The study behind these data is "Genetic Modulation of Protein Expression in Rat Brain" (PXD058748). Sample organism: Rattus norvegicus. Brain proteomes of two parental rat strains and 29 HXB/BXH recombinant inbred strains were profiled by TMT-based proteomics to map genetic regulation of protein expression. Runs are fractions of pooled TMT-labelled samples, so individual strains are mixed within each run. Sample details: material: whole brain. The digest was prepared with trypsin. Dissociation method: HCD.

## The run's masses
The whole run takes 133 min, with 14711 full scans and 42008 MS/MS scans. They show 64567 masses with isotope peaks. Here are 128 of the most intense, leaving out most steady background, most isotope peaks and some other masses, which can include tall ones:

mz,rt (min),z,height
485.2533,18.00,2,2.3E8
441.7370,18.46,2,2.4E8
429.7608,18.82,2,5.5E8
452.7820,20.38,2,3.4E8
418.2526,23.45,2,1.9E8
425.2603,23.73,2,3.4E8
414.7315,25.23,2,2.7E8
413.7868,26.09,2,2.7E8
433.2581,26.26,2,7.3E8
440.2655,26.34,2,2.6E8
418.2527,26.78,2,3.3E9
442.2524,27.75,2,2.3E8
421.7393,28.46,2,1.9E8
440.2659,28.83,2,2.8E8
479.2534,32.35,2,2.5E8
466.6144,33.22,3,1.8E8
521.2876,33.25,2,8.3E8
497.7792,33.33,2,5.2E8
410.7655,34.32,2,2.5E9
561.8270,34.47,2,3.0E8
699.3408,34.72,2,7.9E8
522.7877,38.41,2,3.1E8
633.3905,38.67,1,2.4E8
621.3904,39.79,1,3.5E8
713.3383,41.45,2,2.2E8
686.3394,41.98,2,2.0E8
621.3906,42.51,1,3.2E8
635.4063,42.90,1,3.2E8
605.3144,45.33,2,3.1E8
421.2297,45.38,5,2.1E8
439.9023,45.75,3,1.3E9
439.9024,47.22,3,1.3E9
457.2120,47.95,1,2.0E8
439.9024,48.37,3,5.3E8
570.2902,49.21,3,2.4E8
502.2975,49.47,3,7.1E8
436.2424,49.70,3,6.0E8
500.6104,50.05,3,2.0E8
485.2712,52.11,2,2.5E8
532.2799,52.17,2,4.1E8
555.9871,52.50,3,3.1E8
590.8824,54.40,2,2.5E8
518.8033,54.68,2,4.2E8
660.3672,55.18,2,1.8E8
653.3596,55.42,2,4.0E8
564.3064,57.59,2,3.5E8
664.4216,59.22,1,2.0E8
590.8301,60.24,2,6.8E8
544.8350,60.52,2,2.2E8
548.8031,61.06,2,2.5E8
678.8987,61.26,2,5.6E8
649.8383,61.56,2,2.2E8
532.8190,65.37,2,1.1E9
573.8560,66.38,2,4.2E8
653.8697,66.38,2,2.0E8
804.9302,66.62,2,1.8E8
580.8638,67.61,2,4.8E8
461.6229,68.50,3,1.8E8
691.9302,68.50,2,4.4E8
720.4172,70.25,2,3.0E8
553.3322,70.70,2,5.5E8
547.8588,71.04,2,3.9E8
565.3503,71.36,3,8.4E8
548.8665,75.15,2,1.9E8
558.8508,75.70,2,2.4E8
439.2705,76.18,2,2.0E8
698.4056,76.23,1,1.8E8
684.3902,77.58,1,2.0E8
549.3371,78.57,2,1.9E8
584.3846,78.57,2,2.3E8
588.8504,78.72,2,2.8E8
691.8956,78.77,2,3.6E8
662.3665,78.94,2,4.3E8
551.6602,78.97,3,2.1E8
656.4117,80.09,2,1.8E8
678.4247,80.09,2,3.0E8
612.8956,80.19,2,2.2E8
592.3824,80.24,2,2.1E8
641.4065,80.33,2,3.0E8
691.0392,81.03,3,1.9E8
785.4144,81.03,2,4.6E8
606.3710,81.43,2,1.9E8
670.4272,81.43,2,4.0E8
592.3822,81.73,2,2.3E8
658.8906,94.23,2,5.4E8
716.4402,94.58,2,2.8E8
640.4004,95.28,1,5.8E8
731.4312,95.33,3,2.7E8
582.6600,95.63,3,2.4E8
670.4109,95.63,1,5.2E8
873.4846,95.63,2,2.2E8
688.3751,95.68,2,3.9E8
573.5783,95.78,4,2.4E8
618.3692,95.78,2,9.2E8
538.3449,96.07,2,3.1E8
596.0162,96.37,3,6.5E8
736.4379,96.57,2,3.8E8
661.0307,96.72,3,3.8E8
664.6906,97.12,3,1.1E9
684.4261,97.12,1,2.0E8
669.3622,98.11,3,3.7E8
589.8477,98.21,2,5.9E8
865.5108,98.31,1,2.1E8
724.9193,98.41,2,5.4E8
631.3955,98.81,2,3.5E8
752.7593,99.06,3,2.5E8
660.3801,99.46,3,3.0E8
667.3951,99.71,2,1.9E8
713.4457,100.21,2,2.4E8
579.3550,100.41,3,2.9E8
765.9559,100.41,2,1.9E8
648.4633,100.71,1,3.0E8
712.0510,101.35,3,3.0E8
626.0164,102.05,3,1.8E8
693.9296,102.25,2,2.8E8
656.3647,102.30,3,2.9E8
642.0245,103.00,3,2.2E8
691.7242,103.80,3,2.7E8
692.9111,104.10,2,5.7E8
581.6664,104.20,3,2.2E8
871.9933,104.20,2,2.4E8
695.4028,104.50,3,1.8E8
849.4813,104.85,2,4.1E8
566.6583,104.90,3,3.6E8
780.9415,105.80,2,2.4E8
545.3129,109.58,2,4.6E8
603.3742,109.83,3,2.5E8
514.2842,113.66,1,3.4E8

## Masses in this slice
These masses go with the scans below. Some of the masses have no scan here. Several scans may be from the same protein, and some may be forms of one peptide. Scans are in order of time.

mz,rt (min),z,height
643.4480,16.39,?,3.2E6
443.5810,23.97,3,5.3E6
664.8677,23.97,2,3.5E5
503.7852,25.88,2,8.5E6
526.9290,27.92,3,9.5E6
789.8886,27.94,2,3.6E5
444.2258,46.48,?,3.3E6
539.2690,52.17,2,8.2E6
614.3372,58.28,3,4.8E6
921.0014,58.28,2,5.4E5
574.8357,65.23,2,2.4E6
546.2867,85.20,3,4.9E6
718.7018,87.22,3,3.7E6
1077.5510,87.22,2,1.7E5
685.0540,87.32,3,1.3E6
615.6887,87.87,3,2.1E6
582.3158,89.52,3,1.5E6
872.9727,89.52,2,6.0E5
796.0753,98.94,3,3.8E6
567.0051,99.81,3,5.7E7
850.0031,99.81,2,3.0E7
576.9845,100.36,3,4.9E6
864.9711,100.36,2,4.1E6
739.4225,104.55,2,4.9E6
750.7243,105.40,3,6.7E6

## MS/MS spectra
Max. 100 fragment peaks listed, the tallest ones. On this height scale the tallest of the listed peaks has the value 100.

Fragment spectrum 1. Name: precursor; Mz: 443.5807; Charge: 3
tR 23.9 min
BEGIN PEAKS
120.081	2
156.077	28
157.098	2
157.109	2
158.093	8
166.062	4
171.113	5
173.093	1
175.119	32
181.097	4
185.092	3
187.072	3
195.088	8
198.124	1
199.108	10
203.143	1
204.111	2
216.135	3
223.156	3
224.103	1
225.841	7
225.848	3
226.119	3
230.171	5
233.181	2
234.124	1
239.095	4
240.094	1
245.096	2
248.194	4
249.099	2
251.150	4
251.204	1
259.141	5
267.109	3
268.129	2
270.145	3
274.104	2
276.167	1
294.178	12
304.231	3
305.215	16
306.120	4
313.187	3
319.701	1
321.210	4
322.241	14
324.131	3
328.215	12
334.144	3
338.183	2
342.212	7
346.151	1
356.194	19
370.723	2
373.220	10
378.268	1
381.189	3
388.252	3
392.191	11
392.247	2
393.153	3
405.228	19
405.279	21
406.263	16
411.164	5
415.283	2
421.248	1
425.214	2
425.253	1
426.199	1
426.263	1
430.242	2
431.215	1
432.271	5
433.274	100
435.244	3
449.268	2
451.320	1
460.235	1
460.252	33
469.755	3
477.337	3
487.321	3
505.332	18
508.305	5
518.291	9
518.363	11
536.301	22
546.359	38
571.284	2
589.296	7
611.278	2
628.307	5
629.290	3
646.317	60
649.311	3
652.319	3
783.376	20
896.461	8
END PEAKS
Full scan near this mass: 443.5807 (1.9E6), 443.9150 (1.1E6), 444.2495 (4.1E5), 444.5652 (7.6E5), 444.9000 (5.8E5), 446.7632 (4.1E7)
Explained peaks: y1 = 175.119 | y2 = 276.167 | y3 = 373.220 | y4 = 460.252 | y5 = 589.296 | y6 = 646.317 | y7 = 783.376 | y7^2+ = 392.191 | y8 = 896.461 | b1 = 433.274 | b2 = 546.359 | b3^2+ = 342.212 | b4^2+ = 370.723 | b5^2+ = 435.244 | y1-H2O = 157.109 | y1-NH3 = 158.093 | y2-NH3 = 259.141 | y3-NH3 = 356.194 | y5-H2O = 571.284 | y6-H2O = 628.307 | y6-NH3 = 629.290 | b6-H2O^2+ = 469.755 | a1 = 405.279 | a2 = 518.363 | internal-SP-CO = 157.098 | internal-PT-CO = 171.113 | internal-PT-H2O = 181.097 | internal-SP = 185.092 | internal-GE = 187.072 | internal-HG = 195.088 | internal-PT = 199.108 | internal-LH-CO = 223.156 | internal-LH = 251.150 | internal-GES = 274.104 | internal-HGE-H2O = 306.120 | internal-HGE = 324.131 | internal-HGES = 411.164 | tag ion = 305.215
Interpretation: [TMTpro]-QLHGESPTR
ID confidence: 0.99

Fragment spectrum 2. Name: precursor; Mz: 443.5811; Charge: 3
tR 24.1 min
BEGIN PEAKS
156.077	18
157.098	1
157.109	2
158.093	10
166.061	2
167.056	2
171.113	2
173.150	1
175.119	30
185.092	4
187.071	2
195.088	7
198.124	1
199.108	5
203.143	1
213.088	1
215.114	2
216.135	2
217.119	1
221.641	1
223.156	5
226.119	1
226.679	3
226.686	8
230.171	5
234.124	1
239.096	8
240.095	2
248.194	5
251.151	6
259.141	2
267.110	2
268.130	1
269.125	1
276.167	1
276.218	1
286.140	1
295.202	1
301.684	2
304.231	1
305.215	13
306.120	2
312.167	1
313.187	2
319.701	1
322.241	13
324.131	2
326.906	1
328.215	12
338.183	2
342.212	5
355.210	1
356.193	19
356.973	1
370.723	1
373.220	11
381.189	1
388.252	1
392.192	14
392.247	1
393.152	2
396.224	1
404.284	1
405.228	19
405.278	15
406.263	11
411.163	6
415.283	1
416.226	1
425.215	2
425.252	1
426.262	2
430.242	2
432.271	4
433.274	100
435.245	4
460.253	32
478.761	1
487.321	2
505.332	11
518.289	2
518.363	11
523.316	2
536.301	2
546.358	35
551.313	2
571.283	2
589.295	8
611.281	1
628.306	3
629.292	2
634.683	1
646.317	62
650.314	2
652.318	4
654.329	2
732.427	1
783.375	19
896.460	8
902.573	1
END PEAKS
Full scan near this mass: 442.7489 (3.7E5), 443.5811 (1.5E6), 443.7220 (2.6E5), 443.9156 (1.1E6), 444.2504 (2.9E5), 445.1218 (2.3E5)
Same precursor as scan 1 and at about the same time. The peaks in common include that scan's y2, y3, y4, y5, y6, y7, y7^2+ and y8.
Explained peaks: y1 = 175.119 | y2 = 276.167 | y3 = 373.220 | y4 = 460.253 | y5 = 589.295 | y6 = 646.317 | y7 = 783.375 | y7^2+ = 392.192 | y8 = 896.460 | b1 = 433.274 | b2 = 546.358 | b3^2+ = 342.212 | b4^2+ = 370.723 | b5^2+ = 435.245 | b6^2+ = 478.761 | y1-H2O = 157.109 | y1-NH3 = 158.093 | y2-NH3 = 259.141 | y3-H2O = 355.210 | y3-NH3 = 356.193 | y5-H2O = 571.283 | y6-H2O = 628.306 | y6-NH3 = 629.292 | a1 = 405.278 | a2 = 518.363 | internal-SP-CO = 157.098 | internal-PT-CO = 171.113 | internal-SP = 185.092 | internal-GE = 187.071 | internal-HG = 195.088 | internal-PT = 199.108 | internal-LH-CO = 223.156 | internal-LH = 251.151 | internal-SPT-H2O = 268.130 | internal-SPT = 286.140 | internal-HGE-H2O = 306.120 | internal-HGE = 324.131 | internal-HGES = 411.163 | tag ion = 305.215
Interpretation: [TMTpro]-QLHGESPTR
ID confidence: 0.99

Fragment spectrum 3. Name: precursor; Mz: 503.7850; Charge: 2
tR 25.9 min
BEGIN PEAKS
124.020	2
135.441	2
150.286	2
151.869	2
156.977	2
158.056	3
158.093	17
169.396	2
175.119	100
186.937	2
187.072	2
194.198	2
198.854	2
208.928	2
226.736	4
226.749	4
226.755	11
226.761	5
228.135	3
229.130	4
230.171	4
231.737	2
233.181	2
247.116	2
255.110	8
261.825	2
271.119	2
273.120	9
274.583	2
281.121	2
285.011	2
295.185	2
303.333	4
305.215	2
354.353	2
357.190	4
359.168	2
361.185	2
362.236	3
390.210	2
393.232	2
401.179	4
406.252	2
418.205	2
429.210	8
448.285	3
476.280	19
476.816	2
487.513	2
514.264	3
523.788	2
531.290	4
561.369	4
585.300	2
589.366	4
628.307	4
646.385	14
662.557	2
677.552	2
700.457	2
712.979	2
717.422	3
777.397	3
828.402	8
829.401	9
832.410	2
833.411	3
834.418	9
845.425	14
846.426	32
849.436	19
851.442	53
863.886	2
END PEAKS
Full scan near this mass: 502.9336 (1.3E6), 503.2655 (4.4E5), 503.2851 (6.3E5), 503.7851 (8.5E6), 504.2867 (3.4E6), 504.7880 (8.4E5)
Explained peaks: y1 = 175.119 | y3 = 361.185 | y4 = 418.205 | y5 = 531.290 | b1 = 362.236 | b2 = 476.280 | b3 = 589.366 | b4 = 646.385 | b5 = 717.422 | y1-NH3 = 158.093 | y2-NH3 = 273.120 | y4-NH3 = 401.179 | y5-NH3 = 514.264 | y6-NH3 = 628.307 | a2 = 448.285 | a3 = 561.369 | internal-AD = 187.072 | internal-NL = 228.135 | tag ion = 305.215
Interpretation: [TMTpro]-GNLGADR
ID confidence: 0.95

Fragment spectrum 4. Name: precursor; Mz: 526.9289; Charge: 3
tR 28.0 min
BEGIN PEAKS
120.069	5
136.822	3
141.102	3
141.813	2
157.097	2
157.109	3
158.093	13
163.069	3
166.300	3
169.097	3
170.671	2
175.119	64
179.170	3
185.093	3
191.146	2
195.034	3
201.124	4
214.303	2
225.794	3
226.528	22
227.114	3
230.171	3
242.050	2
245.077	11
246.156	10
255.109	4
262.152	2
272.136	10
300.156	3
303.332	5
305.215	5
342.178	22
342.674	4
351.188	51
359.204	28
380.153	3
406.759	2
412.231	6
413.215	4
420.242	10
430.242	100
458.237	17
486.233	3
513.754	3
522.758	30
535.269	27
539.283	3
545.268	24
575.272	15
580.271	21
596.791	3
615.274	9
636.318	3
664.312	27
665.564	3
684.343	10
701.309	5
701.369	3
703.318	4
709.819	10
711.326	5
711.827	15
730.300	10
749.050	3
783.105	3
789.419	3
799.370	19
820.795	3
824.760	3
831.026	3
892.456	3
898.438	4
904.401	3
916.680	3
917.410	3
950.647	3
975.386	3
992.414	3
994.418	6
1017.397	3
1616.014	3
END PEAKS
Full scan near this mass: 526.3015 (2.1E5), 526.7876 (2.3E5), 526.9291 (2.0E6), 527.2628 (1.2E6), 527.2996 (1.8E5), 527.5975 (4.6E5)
Explained peaks: y1 = 175.119 | y2 = 262.152 | y3 = 359.204 | y4 = 430.242 | y5 = 545.268 | y6 = 701.369 | y6^2+ = 351.188 | y8^2+ = 458.237 | y9^2+ = 522.758 | y10^2+ = 580.271 | b1 = 420.242 | b2 = 535.269 | b3 = 664.312 | b7^2+ = 575.272 | y1-H2O = 157.109 | y1-NH3 = 158.093 | y3-NH3 = 342.178 | y4-H2O = 412.231 | y4-NH3 = 413.215 | y6-NH3 = 684.343 | y6-NH3^2+ = 342.674 | y7-NH3 = 799.370 | y8-NH3 = 898.438 | y9-H2O^2+ = 513.754 | a3 = 636.318 | internal-AP-CO = 141.102 | internal-PS-CO = 157.097 | internal-AP = 169.097 | internal-PS = 185.093 | internal-DE = 245.077 | internal-DR = 272.136 | internal-VDRD = 486.233 | tag ion = 305.215
Interpretation: [TMTpro]-DDEVDRDAPSR
ID confidence: 0.99

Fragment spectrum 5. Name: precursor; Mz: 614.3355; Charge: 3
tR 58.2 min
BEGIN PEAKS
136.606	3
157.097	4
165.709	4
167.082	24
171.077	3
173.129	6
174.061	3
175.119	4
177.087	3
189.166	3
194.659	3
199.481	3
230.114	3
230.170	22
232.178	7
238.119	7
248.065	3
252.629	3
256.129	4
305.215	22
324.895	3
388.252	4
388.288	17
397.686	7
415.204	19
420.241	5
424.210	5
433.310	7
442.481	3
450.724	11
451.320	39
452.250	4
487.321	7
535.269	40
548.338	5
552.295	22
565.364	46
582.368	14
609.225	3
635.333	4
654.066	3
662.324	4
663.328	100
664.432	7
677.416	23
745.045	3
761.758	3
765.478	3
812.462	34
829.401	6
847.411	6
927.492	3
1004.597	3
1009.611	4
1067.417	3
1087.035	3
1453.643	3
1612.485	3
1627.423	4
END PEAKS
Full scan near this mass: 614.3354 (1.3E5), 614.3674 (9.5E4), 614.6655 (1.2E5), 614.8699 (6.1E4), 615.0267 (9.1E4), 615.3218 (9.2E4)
Explained peaks: y1 = 451.320 | y2 = 565.364 | y3 = 664.432 | y4 = 765.478 | b1 = 420.241 | b2 = 535.269 | b3 = 663.328 | b5 = 847.411 | y1-H2O = 433.310 | y2-NH3 = 548.338 | b5-H2O = 829.401 | a3 = 635.333 | internal-SAA = 230.114 | internal-PSA-H2O = 238.119 | internal-PSA = 256.129 | tag ion = 305.215
Interpretation: [TMTpro]-DDQPSAASTVNK[TMTpro]
ID confidence: 0.99

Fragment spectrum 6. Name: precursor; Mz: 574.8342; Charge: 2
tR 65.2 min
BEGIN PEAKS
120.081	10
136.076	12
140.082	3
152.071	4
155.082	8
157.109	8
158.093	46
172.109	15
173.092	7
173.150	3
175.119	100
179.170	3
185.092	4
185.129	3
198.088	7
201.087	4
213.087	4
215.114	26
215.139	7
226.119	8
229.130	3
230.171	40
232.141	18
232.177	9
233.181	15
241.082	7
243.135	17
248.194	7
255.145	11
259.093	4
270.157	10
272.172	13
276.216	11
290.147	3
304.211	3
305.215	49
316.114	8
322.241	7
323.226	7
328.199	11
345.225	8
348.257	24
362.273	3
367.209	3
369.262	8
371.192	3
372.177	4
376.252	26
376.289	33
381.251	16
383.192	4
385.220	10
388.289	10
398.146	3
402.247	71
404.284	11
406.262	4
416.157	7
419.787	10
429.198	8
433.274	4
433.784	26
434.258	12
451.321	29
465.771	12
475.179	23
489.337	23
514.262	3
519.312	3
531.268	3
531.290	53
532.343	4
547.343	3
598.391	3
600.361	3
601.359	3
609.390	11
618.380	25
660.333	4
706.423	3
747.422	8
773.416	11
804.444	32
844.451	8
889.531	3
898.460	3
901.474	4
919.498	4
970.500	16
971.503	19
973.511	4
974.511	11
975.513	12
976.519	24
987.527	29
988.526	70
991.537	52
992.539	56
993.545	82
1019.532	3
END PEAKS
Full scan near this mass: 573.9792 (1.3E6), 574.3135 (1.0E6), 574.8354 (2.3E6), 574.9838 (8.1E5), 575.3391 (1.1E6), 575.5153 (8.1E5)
Explained peaks: y1 = 175.119 | y2 = 232.141 | y3 = 345.225 | y4 = 402.247 | y5 = 531.290 | y6 = 660.333 | y7 = 773.416 | b1 = 376.252 | b2 = 489.337 | b3 = 618.380 | b4 = 747.422 | b5 = 804.444 | y1-H2O = 157.109 | y1-NH3 = 158.093 | y2-NH3 = 215.114 | y3-NH3 = 328.199 | y4-NH3 = 385.220 | y5-NH3 = 514.262 | a1 = 348.257 | internal-EEG = 316.114 | internal-LEE = 372.177 | internal-LEEG = 429.198 | tag ion = 305.215
Interpretation: [TMTpro]-ALEEGLGR
ID confidence: 0.99

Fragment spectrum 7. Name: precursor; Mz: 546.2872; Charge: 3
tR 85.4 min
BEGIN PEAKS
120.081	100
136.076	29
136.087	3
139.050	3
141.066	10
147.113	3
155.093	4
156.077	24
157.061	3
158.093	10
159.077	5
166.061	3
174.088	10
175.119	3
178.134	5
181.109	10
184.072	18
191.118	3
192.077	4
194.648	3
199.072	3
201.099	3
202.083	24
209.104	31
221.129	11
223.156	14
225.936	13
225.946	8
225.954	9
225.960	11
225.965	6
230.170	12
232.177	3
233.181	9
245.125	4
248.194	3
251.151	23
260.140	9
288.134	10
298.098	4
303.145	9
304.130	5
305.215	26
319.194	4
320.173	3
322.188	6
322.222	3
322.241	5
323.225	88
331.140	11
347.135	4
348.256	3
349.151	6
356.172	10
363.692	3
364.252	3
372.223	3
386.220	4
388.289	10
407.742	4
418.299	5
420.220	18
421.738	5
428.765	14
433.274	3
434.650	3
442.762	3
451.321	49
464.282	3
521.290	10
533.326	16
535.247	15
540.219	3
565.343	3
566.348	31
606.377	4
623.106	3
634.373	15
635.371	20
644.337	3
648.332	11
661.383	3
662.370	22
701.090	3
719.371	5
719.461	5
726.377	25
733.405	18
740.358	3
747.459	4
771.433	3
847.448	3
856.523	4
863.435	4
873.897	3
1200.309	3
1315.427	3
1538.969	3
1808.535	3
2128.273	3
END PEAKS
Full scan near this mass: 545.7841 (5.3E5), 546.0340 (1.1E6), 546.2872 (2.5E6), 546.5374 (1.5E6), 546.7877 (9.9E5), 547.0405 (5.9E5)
Explained peaks: y1 = 175.119 | y4 = 420.220 | y5 = 535.247 | y6 = 648.332 | y7 = 719.371 | b1 = 418.299 | b2 = 533.326 | b3 = 662.370 | b4 = 733.405 | b5 = 847.448 | y1-NH3 = 158.093 | y2-NH3 = 245.125 | a3 = 634.373 | tag ion = 305.215
Interpretation: [TMTpro]-LDEANAALDSASR
ID confidence: 0.90

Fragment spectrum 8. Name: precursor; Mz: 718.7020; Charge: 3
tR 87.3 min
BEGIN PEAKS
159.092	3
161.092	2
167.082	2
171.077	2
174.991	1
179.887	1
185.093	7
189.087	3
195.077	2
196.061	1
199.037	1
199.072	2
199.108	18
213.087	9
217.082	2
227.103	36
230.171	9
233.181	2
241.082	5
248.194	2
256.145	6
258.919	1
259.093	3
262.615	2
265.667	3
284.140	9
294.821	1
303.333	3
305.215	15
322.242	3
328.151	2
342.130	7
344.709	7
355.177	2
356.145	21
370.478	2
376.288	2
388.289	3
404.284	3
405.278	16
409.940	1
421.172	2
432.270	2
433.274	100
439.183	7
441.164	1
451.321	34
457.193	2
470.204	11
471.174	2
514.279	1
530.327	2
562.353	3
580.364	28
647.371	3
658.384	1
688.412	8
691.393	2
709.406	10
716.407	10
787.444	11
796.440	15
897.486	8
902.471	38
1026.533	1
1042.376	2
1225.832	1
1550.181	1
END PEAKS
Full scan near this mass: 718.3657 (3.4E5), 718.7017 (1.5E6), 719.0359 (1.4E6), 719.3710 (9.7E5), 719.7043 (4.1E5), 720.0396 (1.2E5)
Explained peaks: y1 = 451.321 | y2 = 580.364 | y3 = 709.406 | y4 = 796.440 | y5 = 897.486 | y6 = 1026.533 | b1 = 433.274 | b2 = 530.327 | b3 = 716.407 | b4 = 787.444 | b5 = 902.471 | y2-H2O = 562.353 | y3-H2O = 691.393 | a1 = 405.278 | a3 = 688.412 | internal-TS-CO = 161.092 | internal-TS-H2O = 171.077 | internal-DP-CO = 185.093 | internal-TS = 189.087 | internal-SE-H2O = 199.072 | internal-PE-CO = 199.108 | internal-DP = 213.087 | internal-SE = 217.082 | internal-PE = 227.103 | internal-EE-H2O = 241.082 | internal-PW-CO = 256.145 | internal-EE = 259.093 | internal-PW = 284.140 | internal-DPE = 342.130 | internal-PWA = 355.177 | internal-PEE = 356.145 | internal-PEET = 457.193 | internal-PWAD = 470.204 | internal-DPEE = 471.174 | imm W = 159.092 | tag ion = 305.215
Interpretation: [TMTpro]-QPWADPEETSEEK[TMTpro]
ID confidence: 0.99

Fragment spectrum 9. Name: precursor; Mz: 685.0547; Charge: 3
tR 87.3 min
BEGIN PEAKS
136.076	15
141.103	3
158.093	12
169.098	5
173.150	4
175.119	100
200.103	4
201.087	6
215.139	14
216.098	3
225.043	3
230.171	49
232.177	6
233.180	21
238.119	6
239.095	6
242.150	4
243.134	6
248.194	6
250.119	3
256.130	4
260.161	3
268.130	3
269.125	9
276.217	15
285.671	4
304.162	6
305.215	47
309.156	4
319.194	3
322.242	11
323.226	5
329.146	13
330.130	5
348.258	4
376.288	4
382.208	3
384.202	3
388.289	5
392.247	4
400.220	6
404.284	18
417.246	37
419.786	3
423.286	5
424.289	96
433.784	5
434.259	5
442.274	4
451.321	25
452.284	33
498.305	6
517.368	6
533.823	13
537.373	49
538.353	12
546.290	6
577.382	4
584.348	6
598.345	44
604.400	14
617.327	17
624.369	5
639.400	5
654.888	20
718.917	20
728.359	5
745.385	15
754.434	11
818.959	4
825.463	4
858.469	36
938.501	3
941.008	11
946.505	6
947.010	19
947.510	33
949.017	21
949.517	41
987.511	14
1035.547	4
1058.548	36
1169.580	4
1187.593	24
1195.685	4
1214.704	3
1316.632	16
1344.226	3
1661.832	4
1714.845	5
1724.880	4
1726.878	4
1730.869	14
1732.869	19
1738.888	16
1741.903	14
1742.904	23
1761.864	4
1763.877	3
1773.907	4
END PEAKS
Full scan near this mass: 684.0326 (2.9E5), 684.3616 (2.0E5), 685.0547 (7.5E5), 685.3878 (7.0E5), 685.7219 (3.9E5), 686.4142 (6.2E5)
Explained peaks: y1 = 175.119 | y2 = 304.162 | y3 = 417.246 | y4 = 546.290 | y5 = 617.327 | y6 = 745.385 | y7 = 858.469 | y8 = 987.511 | y9 = 1058.548 | y10 = 1187.593 | y11 = 1316.632 | b2^2+ = 433.784 | b3^2+ = 498.305 | b4^2+ = 533.823 | b5 = 1195.685 | b5^2+ = 598.345 | b6^2+ = 654.888 | b7^2+ = 718.917 | b8^2+ = 754.434 | b9^2+ = 818.959 | y1-NH3 = 158.093 | y3-NH3 = 400.220 | y6-NH3 = 728.359 | y10-H2O = 1169.580 | internal-QAE = 329.146 | internal-EEA = 330.130 | tag ion = 305.215
Interpretation: [TMTpro]-K[TMTpro]EEAEIQAELER
ID confidence: 0.99

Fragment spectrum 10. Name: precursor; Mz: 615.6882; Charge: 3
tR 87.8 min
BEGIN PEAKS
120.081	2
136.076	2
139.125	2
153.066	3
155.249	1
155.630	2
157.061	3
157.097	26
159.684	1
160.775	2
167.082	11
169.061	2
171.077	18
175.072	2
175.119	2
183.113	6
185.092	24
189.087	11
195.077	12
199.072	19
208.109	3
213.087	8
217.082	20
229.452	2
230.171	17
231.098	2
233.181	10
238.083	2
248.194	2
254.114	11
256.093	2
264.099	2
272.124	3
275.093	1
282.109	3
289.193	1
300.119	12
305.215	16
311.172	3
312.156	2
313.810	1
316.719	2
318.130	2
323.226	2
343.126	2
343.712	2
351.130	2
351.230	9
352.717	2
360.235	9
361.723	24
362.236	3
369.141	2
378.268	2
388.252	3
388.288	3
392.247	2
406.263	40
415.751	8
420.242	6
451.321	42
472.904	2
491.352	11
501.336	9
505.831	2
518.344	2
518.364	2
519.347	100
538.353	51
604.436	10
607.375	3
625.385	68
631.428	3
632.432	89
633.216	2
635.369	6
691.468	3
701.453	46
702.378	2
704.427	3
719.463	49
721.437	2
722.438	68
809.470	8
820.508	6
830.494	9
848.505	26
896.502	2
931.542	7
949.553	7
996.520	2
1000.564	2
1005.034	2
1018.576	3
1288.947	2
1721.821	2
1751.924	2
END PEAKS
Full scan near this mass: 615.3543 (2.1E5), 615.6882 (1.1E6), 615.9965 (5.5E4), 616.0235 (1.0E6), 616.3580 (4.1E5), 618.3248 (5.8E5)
Explained peaks: y1 = 451.321 | y2 = 538.353 | y3 = 625.385 | y4 = 722.438 | y4^2+ = 361.723 | y5 = 809.470 | y6 = 896.502 | b1 = 406.263 | b2 = 519.347 | b3 = 632.432 | b4 = 719.463 | b5 = 848.505 | b6 = 949.553 | y3-H2O = 607.375 | y4-H2O = 704.427 | y4-H2O^2+ = 352.717 | b2-H2O = 501.336 | b4-H2O = 701.453 | b5-H2O = 830.494 | b6-H2O = 931.542 | b7-H2O = 1018.576 | a1 = 378.268 | a2 = 491.352 | a3 = 604.436 | a4 = 691.468 | a5 = 820.508 | internal-SS-H2O = 157.061 | internal-SP-CO = 157.097 | internal-SP-H2O = 167.082 | internal-TS-H2O = 171.077 | internal-SS = 175.072 | internal-SP = 185.092 | internal-TS = 189.087 | internal-SE-H2O = 199.072 | internal-ET-H2O = 213.087 | internal-SE = 217.082 | internal-ET = 231.098 | internal-SSP-H2O = 254.114 | internal-SSP = 272.124 | internal-SET-H2O = 300.119 | internal-SET = 318.130 | tag ion = 305.215
Interpretation: [TMTpro]-TLLSETSSPSSK[TMTpro]
ID confidence: 0.99

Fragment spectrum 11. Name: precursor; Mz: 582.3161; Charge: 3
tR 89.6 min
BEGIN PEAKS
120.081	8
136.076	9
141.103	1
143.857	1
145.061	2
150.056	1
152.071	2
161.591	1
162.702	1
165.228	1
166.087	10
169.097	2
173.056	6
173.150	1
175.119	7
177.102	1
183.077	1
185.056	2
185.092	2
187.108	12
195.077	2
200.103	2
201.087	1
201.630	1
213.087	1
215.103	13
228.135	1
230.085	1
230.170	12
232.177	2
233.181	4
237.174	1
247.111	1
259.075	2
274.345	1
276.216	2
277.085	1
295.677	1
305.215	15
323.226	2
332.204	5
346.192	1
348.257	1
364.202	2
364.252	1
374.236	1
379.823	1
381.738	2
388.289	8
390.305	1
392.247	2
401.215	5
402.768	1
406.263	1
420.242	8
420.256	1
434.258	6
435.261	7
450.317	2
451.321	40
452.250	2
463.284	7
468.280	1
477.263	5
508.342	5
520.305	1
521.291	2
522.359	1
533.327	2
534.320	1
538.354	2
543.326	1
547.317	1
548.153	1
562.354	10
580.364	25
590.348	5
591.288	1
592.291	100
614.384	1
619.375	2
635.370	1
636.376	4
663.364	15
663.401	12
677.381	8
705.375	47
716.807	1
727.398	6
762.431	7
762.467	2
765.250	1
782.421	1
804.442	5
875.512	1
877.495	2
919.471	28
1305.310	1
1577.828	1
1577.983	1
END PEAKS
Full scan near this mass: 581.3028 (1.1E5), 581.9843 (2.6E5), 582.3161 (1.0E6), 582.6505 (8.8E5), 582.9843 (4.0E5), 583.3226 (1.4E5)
Explained peaks: y1 = 451.321 | y2 = 580.364 | y3 = 727.398 | y3^2+ = 364.202 | b1 = 420.242 | b2 = 477.263 | b3 = 592.291 | b4 = 705.375 | b5 = 804.442 | b6 = 919.471 | y2-H2O = 562.354 | y3-CH4SO = 663.401 | y3-CH4SO^2+ = 332.204 | y4-CH4SO = 762.467 | y5-CH4SO = 877.495 | a1 = 392.247 | a4 = 677.381 | internal-GD-CO = 145.061 | internal-GD = 173.056 | internal-VD-CO = 187.108 | internal-VD = 215.103 | internal-VM[Oxidation] = 247.111 | internal-M[Oxidation]E-H2O = 259.075 | internal-M[Oxidation]E = 277.085 | tag ion = 305.215
Interpretation: [TMTpro]-DGDIVDVM[Oxidation]EK[TMTpro]
ID confidence: 0.99

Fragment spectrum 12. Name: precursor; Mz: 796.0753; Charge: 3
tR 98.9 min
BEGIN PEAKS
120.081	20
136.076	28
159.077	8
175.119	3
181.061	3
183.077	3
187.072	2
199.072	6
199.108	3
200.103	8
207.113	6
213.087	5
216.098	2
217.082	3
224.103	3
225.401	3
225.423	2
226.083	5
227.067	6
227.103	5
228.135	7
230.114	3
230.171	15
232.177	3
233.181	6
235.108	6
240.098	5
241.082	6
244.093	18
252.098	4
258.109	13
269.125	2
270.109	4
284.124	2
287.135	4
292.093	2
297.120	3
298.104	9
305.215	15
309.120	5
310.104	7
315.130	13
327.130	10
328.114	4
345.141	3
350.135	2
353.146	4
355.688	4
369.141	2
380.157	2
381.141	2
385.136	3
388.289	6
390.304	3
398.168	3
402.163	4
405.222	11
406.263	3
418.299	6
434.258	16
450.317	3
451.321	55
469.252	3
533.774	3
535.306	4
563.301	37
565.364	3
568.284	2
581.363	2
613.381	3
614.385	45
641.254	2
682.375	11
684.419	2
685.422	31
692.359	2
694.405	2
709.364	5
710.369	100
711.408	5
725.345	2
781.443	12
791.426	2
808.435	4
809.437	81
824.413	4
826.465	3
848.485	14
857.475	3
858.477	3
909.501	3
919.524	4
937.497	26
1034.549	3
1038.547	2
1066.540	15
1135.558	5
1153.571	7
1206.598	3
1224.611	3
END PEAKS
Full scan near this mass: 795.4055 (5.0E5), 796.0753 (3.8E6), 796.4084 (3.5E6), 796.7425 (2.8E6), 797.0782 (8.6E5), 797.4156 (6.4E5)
Explained peaks: y1 = 451.321 | y2 = 614.385 | y3 = 685.422 | y4 = 848.485 | y5 = 919.524 | y6 = 1034.549 | b1 = 434.258 | b2 = 563.301 | b3 = 710.369 | b4 = 809.437 | b5 = 937.497 | b6 = 1066.540 | b7 = 1153.571 | b8 = 1224.611 | b3-H2O = 692.359 | b4-H2O = 791.426 | b7-H2O = 1135.558 | b8-H2O = 1206.598 | a1 = 406.263 | a2 = 535.306 | a3 = 682.375 | a4 = 781.443 | a5 = 909.501 | a6 = 1038.547 | internal-SA = 159.077 | internal-DA = 187.072 | internal-ES-H2O = 199.072 | internal-AQ = 200.103 | internal-AY-CO = 207.113 | internal-QD-CO = 216.098 | internal-ES = 217.082 | internal-VQ = 228.135 | internal-QE-CO = 230.114 | internal-AY = 235.108 | internal-QE-H2O = 240.098 | internal-QD = 244.093 | internal-QE = 258.109 | internal-SAQ-H2O = 269.125 | internal-SAQ = 287.135 | internal-AQD = 315.130 | internal-QES-H2O = 327.130 | internal-QES = 345.141 | internal-DAY = 350.135 | internal-YAY = 398.168 | internal-SAQD = 402.163 | imm F = 120.081 | imm Y = 136.076 | tag ion = 305.215
Interpretation: [TMTpro]-EEFVQESAQDAYAYK[TMTpro]
ID confidence: 0.99

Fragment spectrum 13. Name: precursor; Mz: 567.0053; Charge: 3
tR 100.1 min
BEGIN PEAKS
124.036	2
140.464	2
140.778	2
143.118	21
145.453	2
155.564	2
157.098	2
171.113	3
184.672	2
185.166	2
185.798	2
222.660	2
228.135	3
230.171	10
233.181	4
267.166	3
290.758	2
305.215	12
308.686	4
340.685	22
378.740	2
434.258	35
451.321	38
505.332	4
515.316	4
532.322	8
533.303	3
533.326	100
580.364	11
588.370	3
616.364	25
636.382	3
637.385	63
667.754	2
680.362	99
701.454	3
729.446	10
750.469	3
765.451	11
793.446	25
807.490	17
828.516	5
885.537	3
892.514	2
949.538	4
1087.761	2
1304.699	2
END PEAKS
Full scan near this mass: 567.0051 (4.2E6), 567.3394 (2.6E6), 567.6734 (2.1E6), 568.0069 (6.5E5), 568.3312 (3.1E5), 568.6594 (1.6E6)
Explained peaks: y1 = 451.321 | y2 = 580.364 | y3 = 637.385 | y4 = 750.469 | y5 = 807.490 | b1 = 434.258 | b2 = 533.326 | b3 = 680.362 | b4 = 793.446 | b5 = 892.514 | b6 = 949.538 | b2-H2O = 515.316 | b3-CH4SO = 616.364 | b4-CH4SO = 729.446 | b5-CH4SO = 828.516 | b6-CH4SO = 885.537 | a2 = 505.332 | a4 = 765.451 | internal-GI-CO = 143.118 | internal-VG = 157.098 | internal-GI = 171.113 | internal-GIG = 228.135 | tag ion = 305.215
Interpretation: [TMTpro]-EVM[Oxidation]IVGIGEK[TMTpro]
ID confidence: 0.99

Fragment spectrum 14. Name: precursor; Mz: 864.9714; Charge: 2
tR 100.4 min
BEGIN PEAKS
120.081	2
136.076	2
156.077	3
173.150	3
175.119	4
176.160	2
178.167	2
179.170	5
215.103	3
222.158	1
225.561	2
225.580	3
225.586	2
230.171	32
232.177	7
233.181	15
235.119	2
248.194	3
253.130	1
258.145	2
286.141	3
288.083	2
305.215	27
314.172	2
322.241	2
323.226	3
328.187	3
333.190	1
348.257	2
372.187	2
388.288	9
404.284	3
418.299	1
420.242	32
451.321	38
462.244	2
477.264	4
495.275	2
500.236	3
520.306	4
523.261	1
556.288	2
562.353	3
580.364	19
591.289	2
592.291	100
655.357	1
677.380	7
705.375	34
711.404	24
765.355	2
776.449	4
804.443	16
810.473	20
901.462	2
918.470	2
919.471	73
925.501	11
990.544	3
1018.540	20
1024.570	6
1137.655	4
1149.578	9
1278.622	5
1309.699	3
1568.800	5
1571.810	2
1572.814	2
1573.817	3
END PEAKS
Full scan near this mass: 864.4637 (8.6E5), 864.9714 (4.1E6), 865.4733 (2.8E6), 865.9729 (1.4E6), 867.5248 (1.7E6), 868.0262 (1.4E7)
Relative to scan 11, this peptide measures about 16.00 Da lighter. Shared peaks include that scan's b1, b2, b3, b4, b5, b6, y1 and y2. Moved by the same mass: scan 11's y3 to 711.404.
Explained peaks: y1 = 451.321 | y2 = 580.364 | y3 = 711.404 | y4 = 810.473 | y5 = 925.501 | y6 = 1024.570 | y7 = 1137.655 | y9 = 1309.699 | y9^2+ = 655.357 | b1 = 420.242 | b2 = 477.264 | b3 = 592.291 | b4 = 705.375 | b5 = 804.443 | b6 = 919.471 | b7 = 1018.540 | b8 = 1149.578 | b9 = 1278.622 | y2-H2O = 562.353 | b6-H2O = 901.462 | a4 = 677.380 | a5 = 776.449 | a7 = 990.544 | internal-VD = 215.103 | internal-GDI = 286.141 | internal-VDV = 314.172 | internal-DIV = 328.187 | tag ion = 305.215
Interpretation: [TMTpro]-DGDIVDVMEK[TMTpro]
ID confidence: 0.99

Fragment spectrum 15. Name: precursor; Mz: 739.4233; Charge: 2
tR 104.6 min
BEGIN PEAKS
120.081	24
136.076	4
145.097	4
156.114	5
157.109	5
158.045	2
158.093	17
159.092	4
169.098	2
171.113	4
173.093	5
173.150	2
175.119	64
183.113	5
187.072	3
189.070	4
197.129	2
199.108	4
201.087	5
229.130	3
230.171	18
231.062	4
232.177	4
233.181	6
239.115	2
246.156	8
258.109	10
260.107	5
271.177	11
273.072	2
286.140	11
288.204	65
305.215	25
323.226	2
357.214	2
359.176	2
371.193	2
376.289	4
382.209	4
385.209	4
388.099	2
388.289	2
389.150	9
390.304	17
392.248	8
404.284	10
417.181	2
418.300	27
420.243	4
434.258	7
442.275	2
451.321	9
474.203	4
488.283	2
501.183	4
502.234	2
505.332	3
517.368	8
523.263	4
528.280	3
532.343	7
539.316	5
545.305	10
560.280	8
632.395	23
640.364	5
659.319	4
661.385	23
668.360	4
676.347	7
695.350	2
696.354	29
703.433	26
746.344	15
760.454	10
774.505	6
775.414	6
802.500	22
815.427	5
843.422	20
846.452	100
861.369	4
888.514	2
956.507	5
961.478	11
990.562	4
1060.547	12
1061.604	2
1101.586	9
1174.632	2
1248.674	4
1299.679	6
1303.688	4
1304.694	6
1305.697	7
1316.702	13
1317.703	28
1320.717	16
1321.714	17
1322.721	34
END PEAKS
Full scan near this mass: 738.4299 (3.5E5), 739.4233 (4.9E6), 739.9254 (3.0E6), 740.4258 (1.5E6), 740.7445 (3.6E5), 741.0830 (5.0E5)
Explained peaks: y1 = 175.119 | y2 = 288.204 | y4 = 488.283 | y5 = 545.305 | y6 = 676.347 | y7 = 775.414 | y8 = 846.452 | y9 = 961.478 | y10 = 1060.547 | b1 = 418.300 | b2 = 517.368 | b3 = 632.395 | b4 = 703.433 | b5 = 802.500 | b7 = 990.562 | b8 = 1061.604 | y1-H2O = 157.109 | y1-NH3 = 158.093 | y2-NH3 = 271.177 | y5-NH3 = 528.280 | y6-NH3 = 659.319 | a1 = 390.304 | a5 = 774.505 | internal-AV = 171.113 | internal-AE-CO = 173.093 | internal-DA = 187.072 | internal-MG = 189.070 | internal-AE = 201.087 | internal-GAE = 258.109 | internal-MGA = 260.107 | internal-VDA = 286.140 | internal-AVMG = 359.176 | internal-GAEI = 371.193 | internal-VDAV = 385.209 | internal-MGAE = 389.150 | internal-DAVM = 417.181 | tag ion = 305.215
Interpretation: [TMTpro]-LVDAVMGAEIR
ID confidence: 0.99

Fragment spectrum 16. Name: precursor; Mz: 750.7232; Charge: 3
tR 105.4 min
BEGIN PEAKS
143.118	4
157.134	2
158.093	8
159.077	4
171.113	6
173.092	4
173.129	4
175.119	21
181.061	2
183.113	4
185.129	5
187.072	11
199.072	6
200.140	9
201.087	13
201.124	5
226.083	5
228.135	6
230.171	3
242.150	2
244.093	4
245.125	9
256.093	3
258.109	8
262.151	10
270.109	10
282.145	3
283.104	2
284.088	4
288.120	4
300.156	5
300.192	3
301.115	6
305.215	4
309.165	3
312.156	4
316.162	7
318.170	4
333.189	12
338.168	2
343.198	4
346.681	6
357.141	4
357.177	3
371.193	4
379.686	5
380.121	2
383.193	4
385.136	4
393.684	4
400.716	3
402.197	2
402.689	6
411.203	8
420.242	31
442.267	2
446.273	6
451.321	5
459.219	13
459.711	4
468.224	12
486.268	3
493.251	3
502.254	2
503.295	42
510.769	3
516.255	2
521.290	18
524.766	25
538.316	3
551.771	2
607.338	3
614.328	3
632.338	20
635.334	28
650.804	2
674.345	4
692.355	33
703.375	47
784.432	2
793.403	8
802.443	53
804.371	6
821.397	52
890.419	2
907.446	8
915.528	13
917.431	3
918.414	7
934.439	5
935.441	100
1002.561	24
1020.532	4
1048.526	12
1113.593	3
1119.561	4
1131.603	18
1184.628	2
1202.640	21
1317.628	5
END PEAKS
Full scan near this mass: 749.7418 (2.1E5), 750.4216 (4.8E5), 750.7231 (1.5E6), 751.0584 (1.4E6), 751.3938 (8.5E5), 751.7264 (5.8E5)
Explained peaks: y1 = 175.119 | y2 = 262.151 | y3 = 333.189 | y4 = 446.273 | y5 = 503.295 | y6 = 632.338 | y7 = 703.375 | y8 = 802.443 | y9 = 915.528 | y10 = 1002.561 | y11 = 1131.603 | y12 = 1202.640 | b1 = 420.242 | b2 = 521.290 | b3 = 635.334 | b4 = 692.355 | b5 = 821.397 | b6 = 935.441 | b7 = 1048.526 | b8 = 1119.561 | y1-NH3 = 158.093 | y2-NH3 = 245.125 | y3-NH3 = 316.162 | y5-NH3 = 486.268 | y6-H2O = 614.328 | y8-H2O = 784.432 | y11-H2O = 1113.593 | y12-H2O = 1184.628 | y18-NH3^2+ = 907.446 | b4-H2O = 674.345 | b5-NH3 = 804.371 | b6-H2O = 917.431 | b6-NH3 = 918.414 | b10-H2O = 1317.628 | a3 = 607.338 | a5 = 793.403 | a7 = 1020.532 | internal-VA-CO = 143.118 | internal-IA-CO = 157.134 | internal-AS = 159.077 | internal-VA = 171.113 | internal-AE-CO = 173.092 | internal-SL-CO = 173.129 | internal-SL-H2O = 183.113 | internal-IA = 185.129 | internal-GE = 187.072 | internal-NI-CO = 200.140 | internal-AE = 201.087 | internal-SL = 201.124 | internal-EN-H2O = 226.083 | internal-NI = 228.135 | internal-GLA = 242.150 | internal-EN = 244.093 | internal-AEG = 258.109 | internal-AES-H2O = 270.109 | internal-VAE-H2O = 282.145 | internal-NGE-H2O = 283.104 | internal-AES = 288.120 | internal-VAE = 300.156 | internal-SLV = 300.192 | internal-NGE = 301.115 | internal-ENI = 357.177 | internal-AEGL = 371.193 | tag ion = 305.215
Interpretation: [TMTpro]-DTNGENIAESLVAEGLASR
ID confidence: 0.99

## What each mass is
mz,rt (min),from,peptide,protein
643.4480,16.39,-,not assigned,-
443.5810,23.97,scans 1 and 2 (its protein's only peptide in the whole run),[TMTpro]-QLHGESPTR,Rims2 (rests on one peptide)
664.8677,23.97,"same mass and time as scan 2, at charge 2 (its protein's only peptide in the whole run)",[TMTpro]-QLHGESPTR,Rims2 (rests on one peptide)
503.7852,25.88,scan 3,[TMTpro]-GNLGADR,Fmnl1
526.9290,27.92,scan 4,[TMTpro]-DDEVDRDAPSR,Itpr1
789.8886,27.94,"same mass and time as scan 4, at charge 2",[TMTpro]-DDEVDRDAPSR,Itpr1
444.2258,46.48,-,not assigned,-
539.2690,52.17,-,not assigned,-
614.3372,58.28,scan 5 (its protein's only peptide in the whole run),[TMTpro]-DDQPSAASTVNK[TMTpro],Ripor1 (rests on one peptide)
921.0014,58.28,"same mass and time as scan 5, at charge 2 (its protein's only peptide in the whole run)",[TMTpro]-DDQPSAASTVNK[TMTpro],Ripor1 (rests on one peptide)
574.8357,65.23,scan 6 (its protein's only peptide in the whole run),[TMTpro]-ALEEGLGR,Pnpla6 (rests on one peptide)
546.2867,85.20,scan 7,[TMTpro]-LDEANAALDSASR,Trip11
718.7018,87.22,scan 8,[TMTpro]-QPWADPEETSEEK[TMTpro],Slc17a6
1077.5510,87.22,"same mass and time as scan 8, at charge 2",[TMTpro]-QPWADPEETSEEK[TMTpro],Slc17a6
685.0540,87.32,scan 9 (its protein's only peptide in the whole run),[TMTpro]-K[TMTpro]EEAEIQAELER,Tlk2 (rests on one peptide)
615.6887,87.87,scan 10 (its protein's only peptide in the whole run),[TMTpro]-TLLSETSSPSSK[TMTpro],Usp24 (rests on one peptide)
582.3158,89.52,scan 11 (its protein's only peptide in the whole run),[TMTpro]-DGDIVDVM[Oxidation]EK[TMTpro],Sorbs1 (rests on one peptide)
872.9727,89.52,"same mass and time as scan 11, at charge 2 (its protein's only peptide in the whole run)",[TMTpro]-DGDIVDVM[Oxidation]EK[TMTpro],Sorbs1 (rests on one peptide)
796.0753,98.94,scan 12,[TMTpro]-EEFVQESAQDAYAYK[TMTpro],Slc17a6
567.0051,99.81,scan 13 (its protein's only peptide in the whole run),[TMTpro]-EVM[Oxidation]IVGIGEK[TMTpro],Atp5f1c (rests on one peptide)
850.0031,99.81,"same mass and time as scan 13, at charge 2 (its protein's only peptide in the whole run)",[TMTpro]-EVM[Oxidation]IVGIGEK[TMTpro],Atp5f1c (rests on one peptide)
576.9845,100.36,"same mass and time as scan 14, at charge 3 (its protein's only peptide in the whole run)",[TMTpro]-DGDIVDVMEK[TMTpro],Sorbs1 (rests on one peptide)
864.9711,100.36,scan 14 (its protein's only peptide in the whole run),[TMTpro]-DGDIVDVMEK[TMTpro],Sorbs1 (rests on one peptide)
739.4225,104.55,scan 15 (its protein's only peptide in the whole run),[TMTpro]-LVDAVMGAEIR,Hdac6 (rests on one peptide)
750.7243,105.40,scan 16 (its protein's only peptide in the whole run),[TMTpro]-DTNGENIAESLVAEGLASR,Snd1 (rests on one peptide)

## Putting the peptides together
- Scans 8 and 12: 2 peptides of Solute carrier family 17 member 6 (Slc17a6, G3V851). These scans cover residues 503-515 and 562-576 of its 582 residues.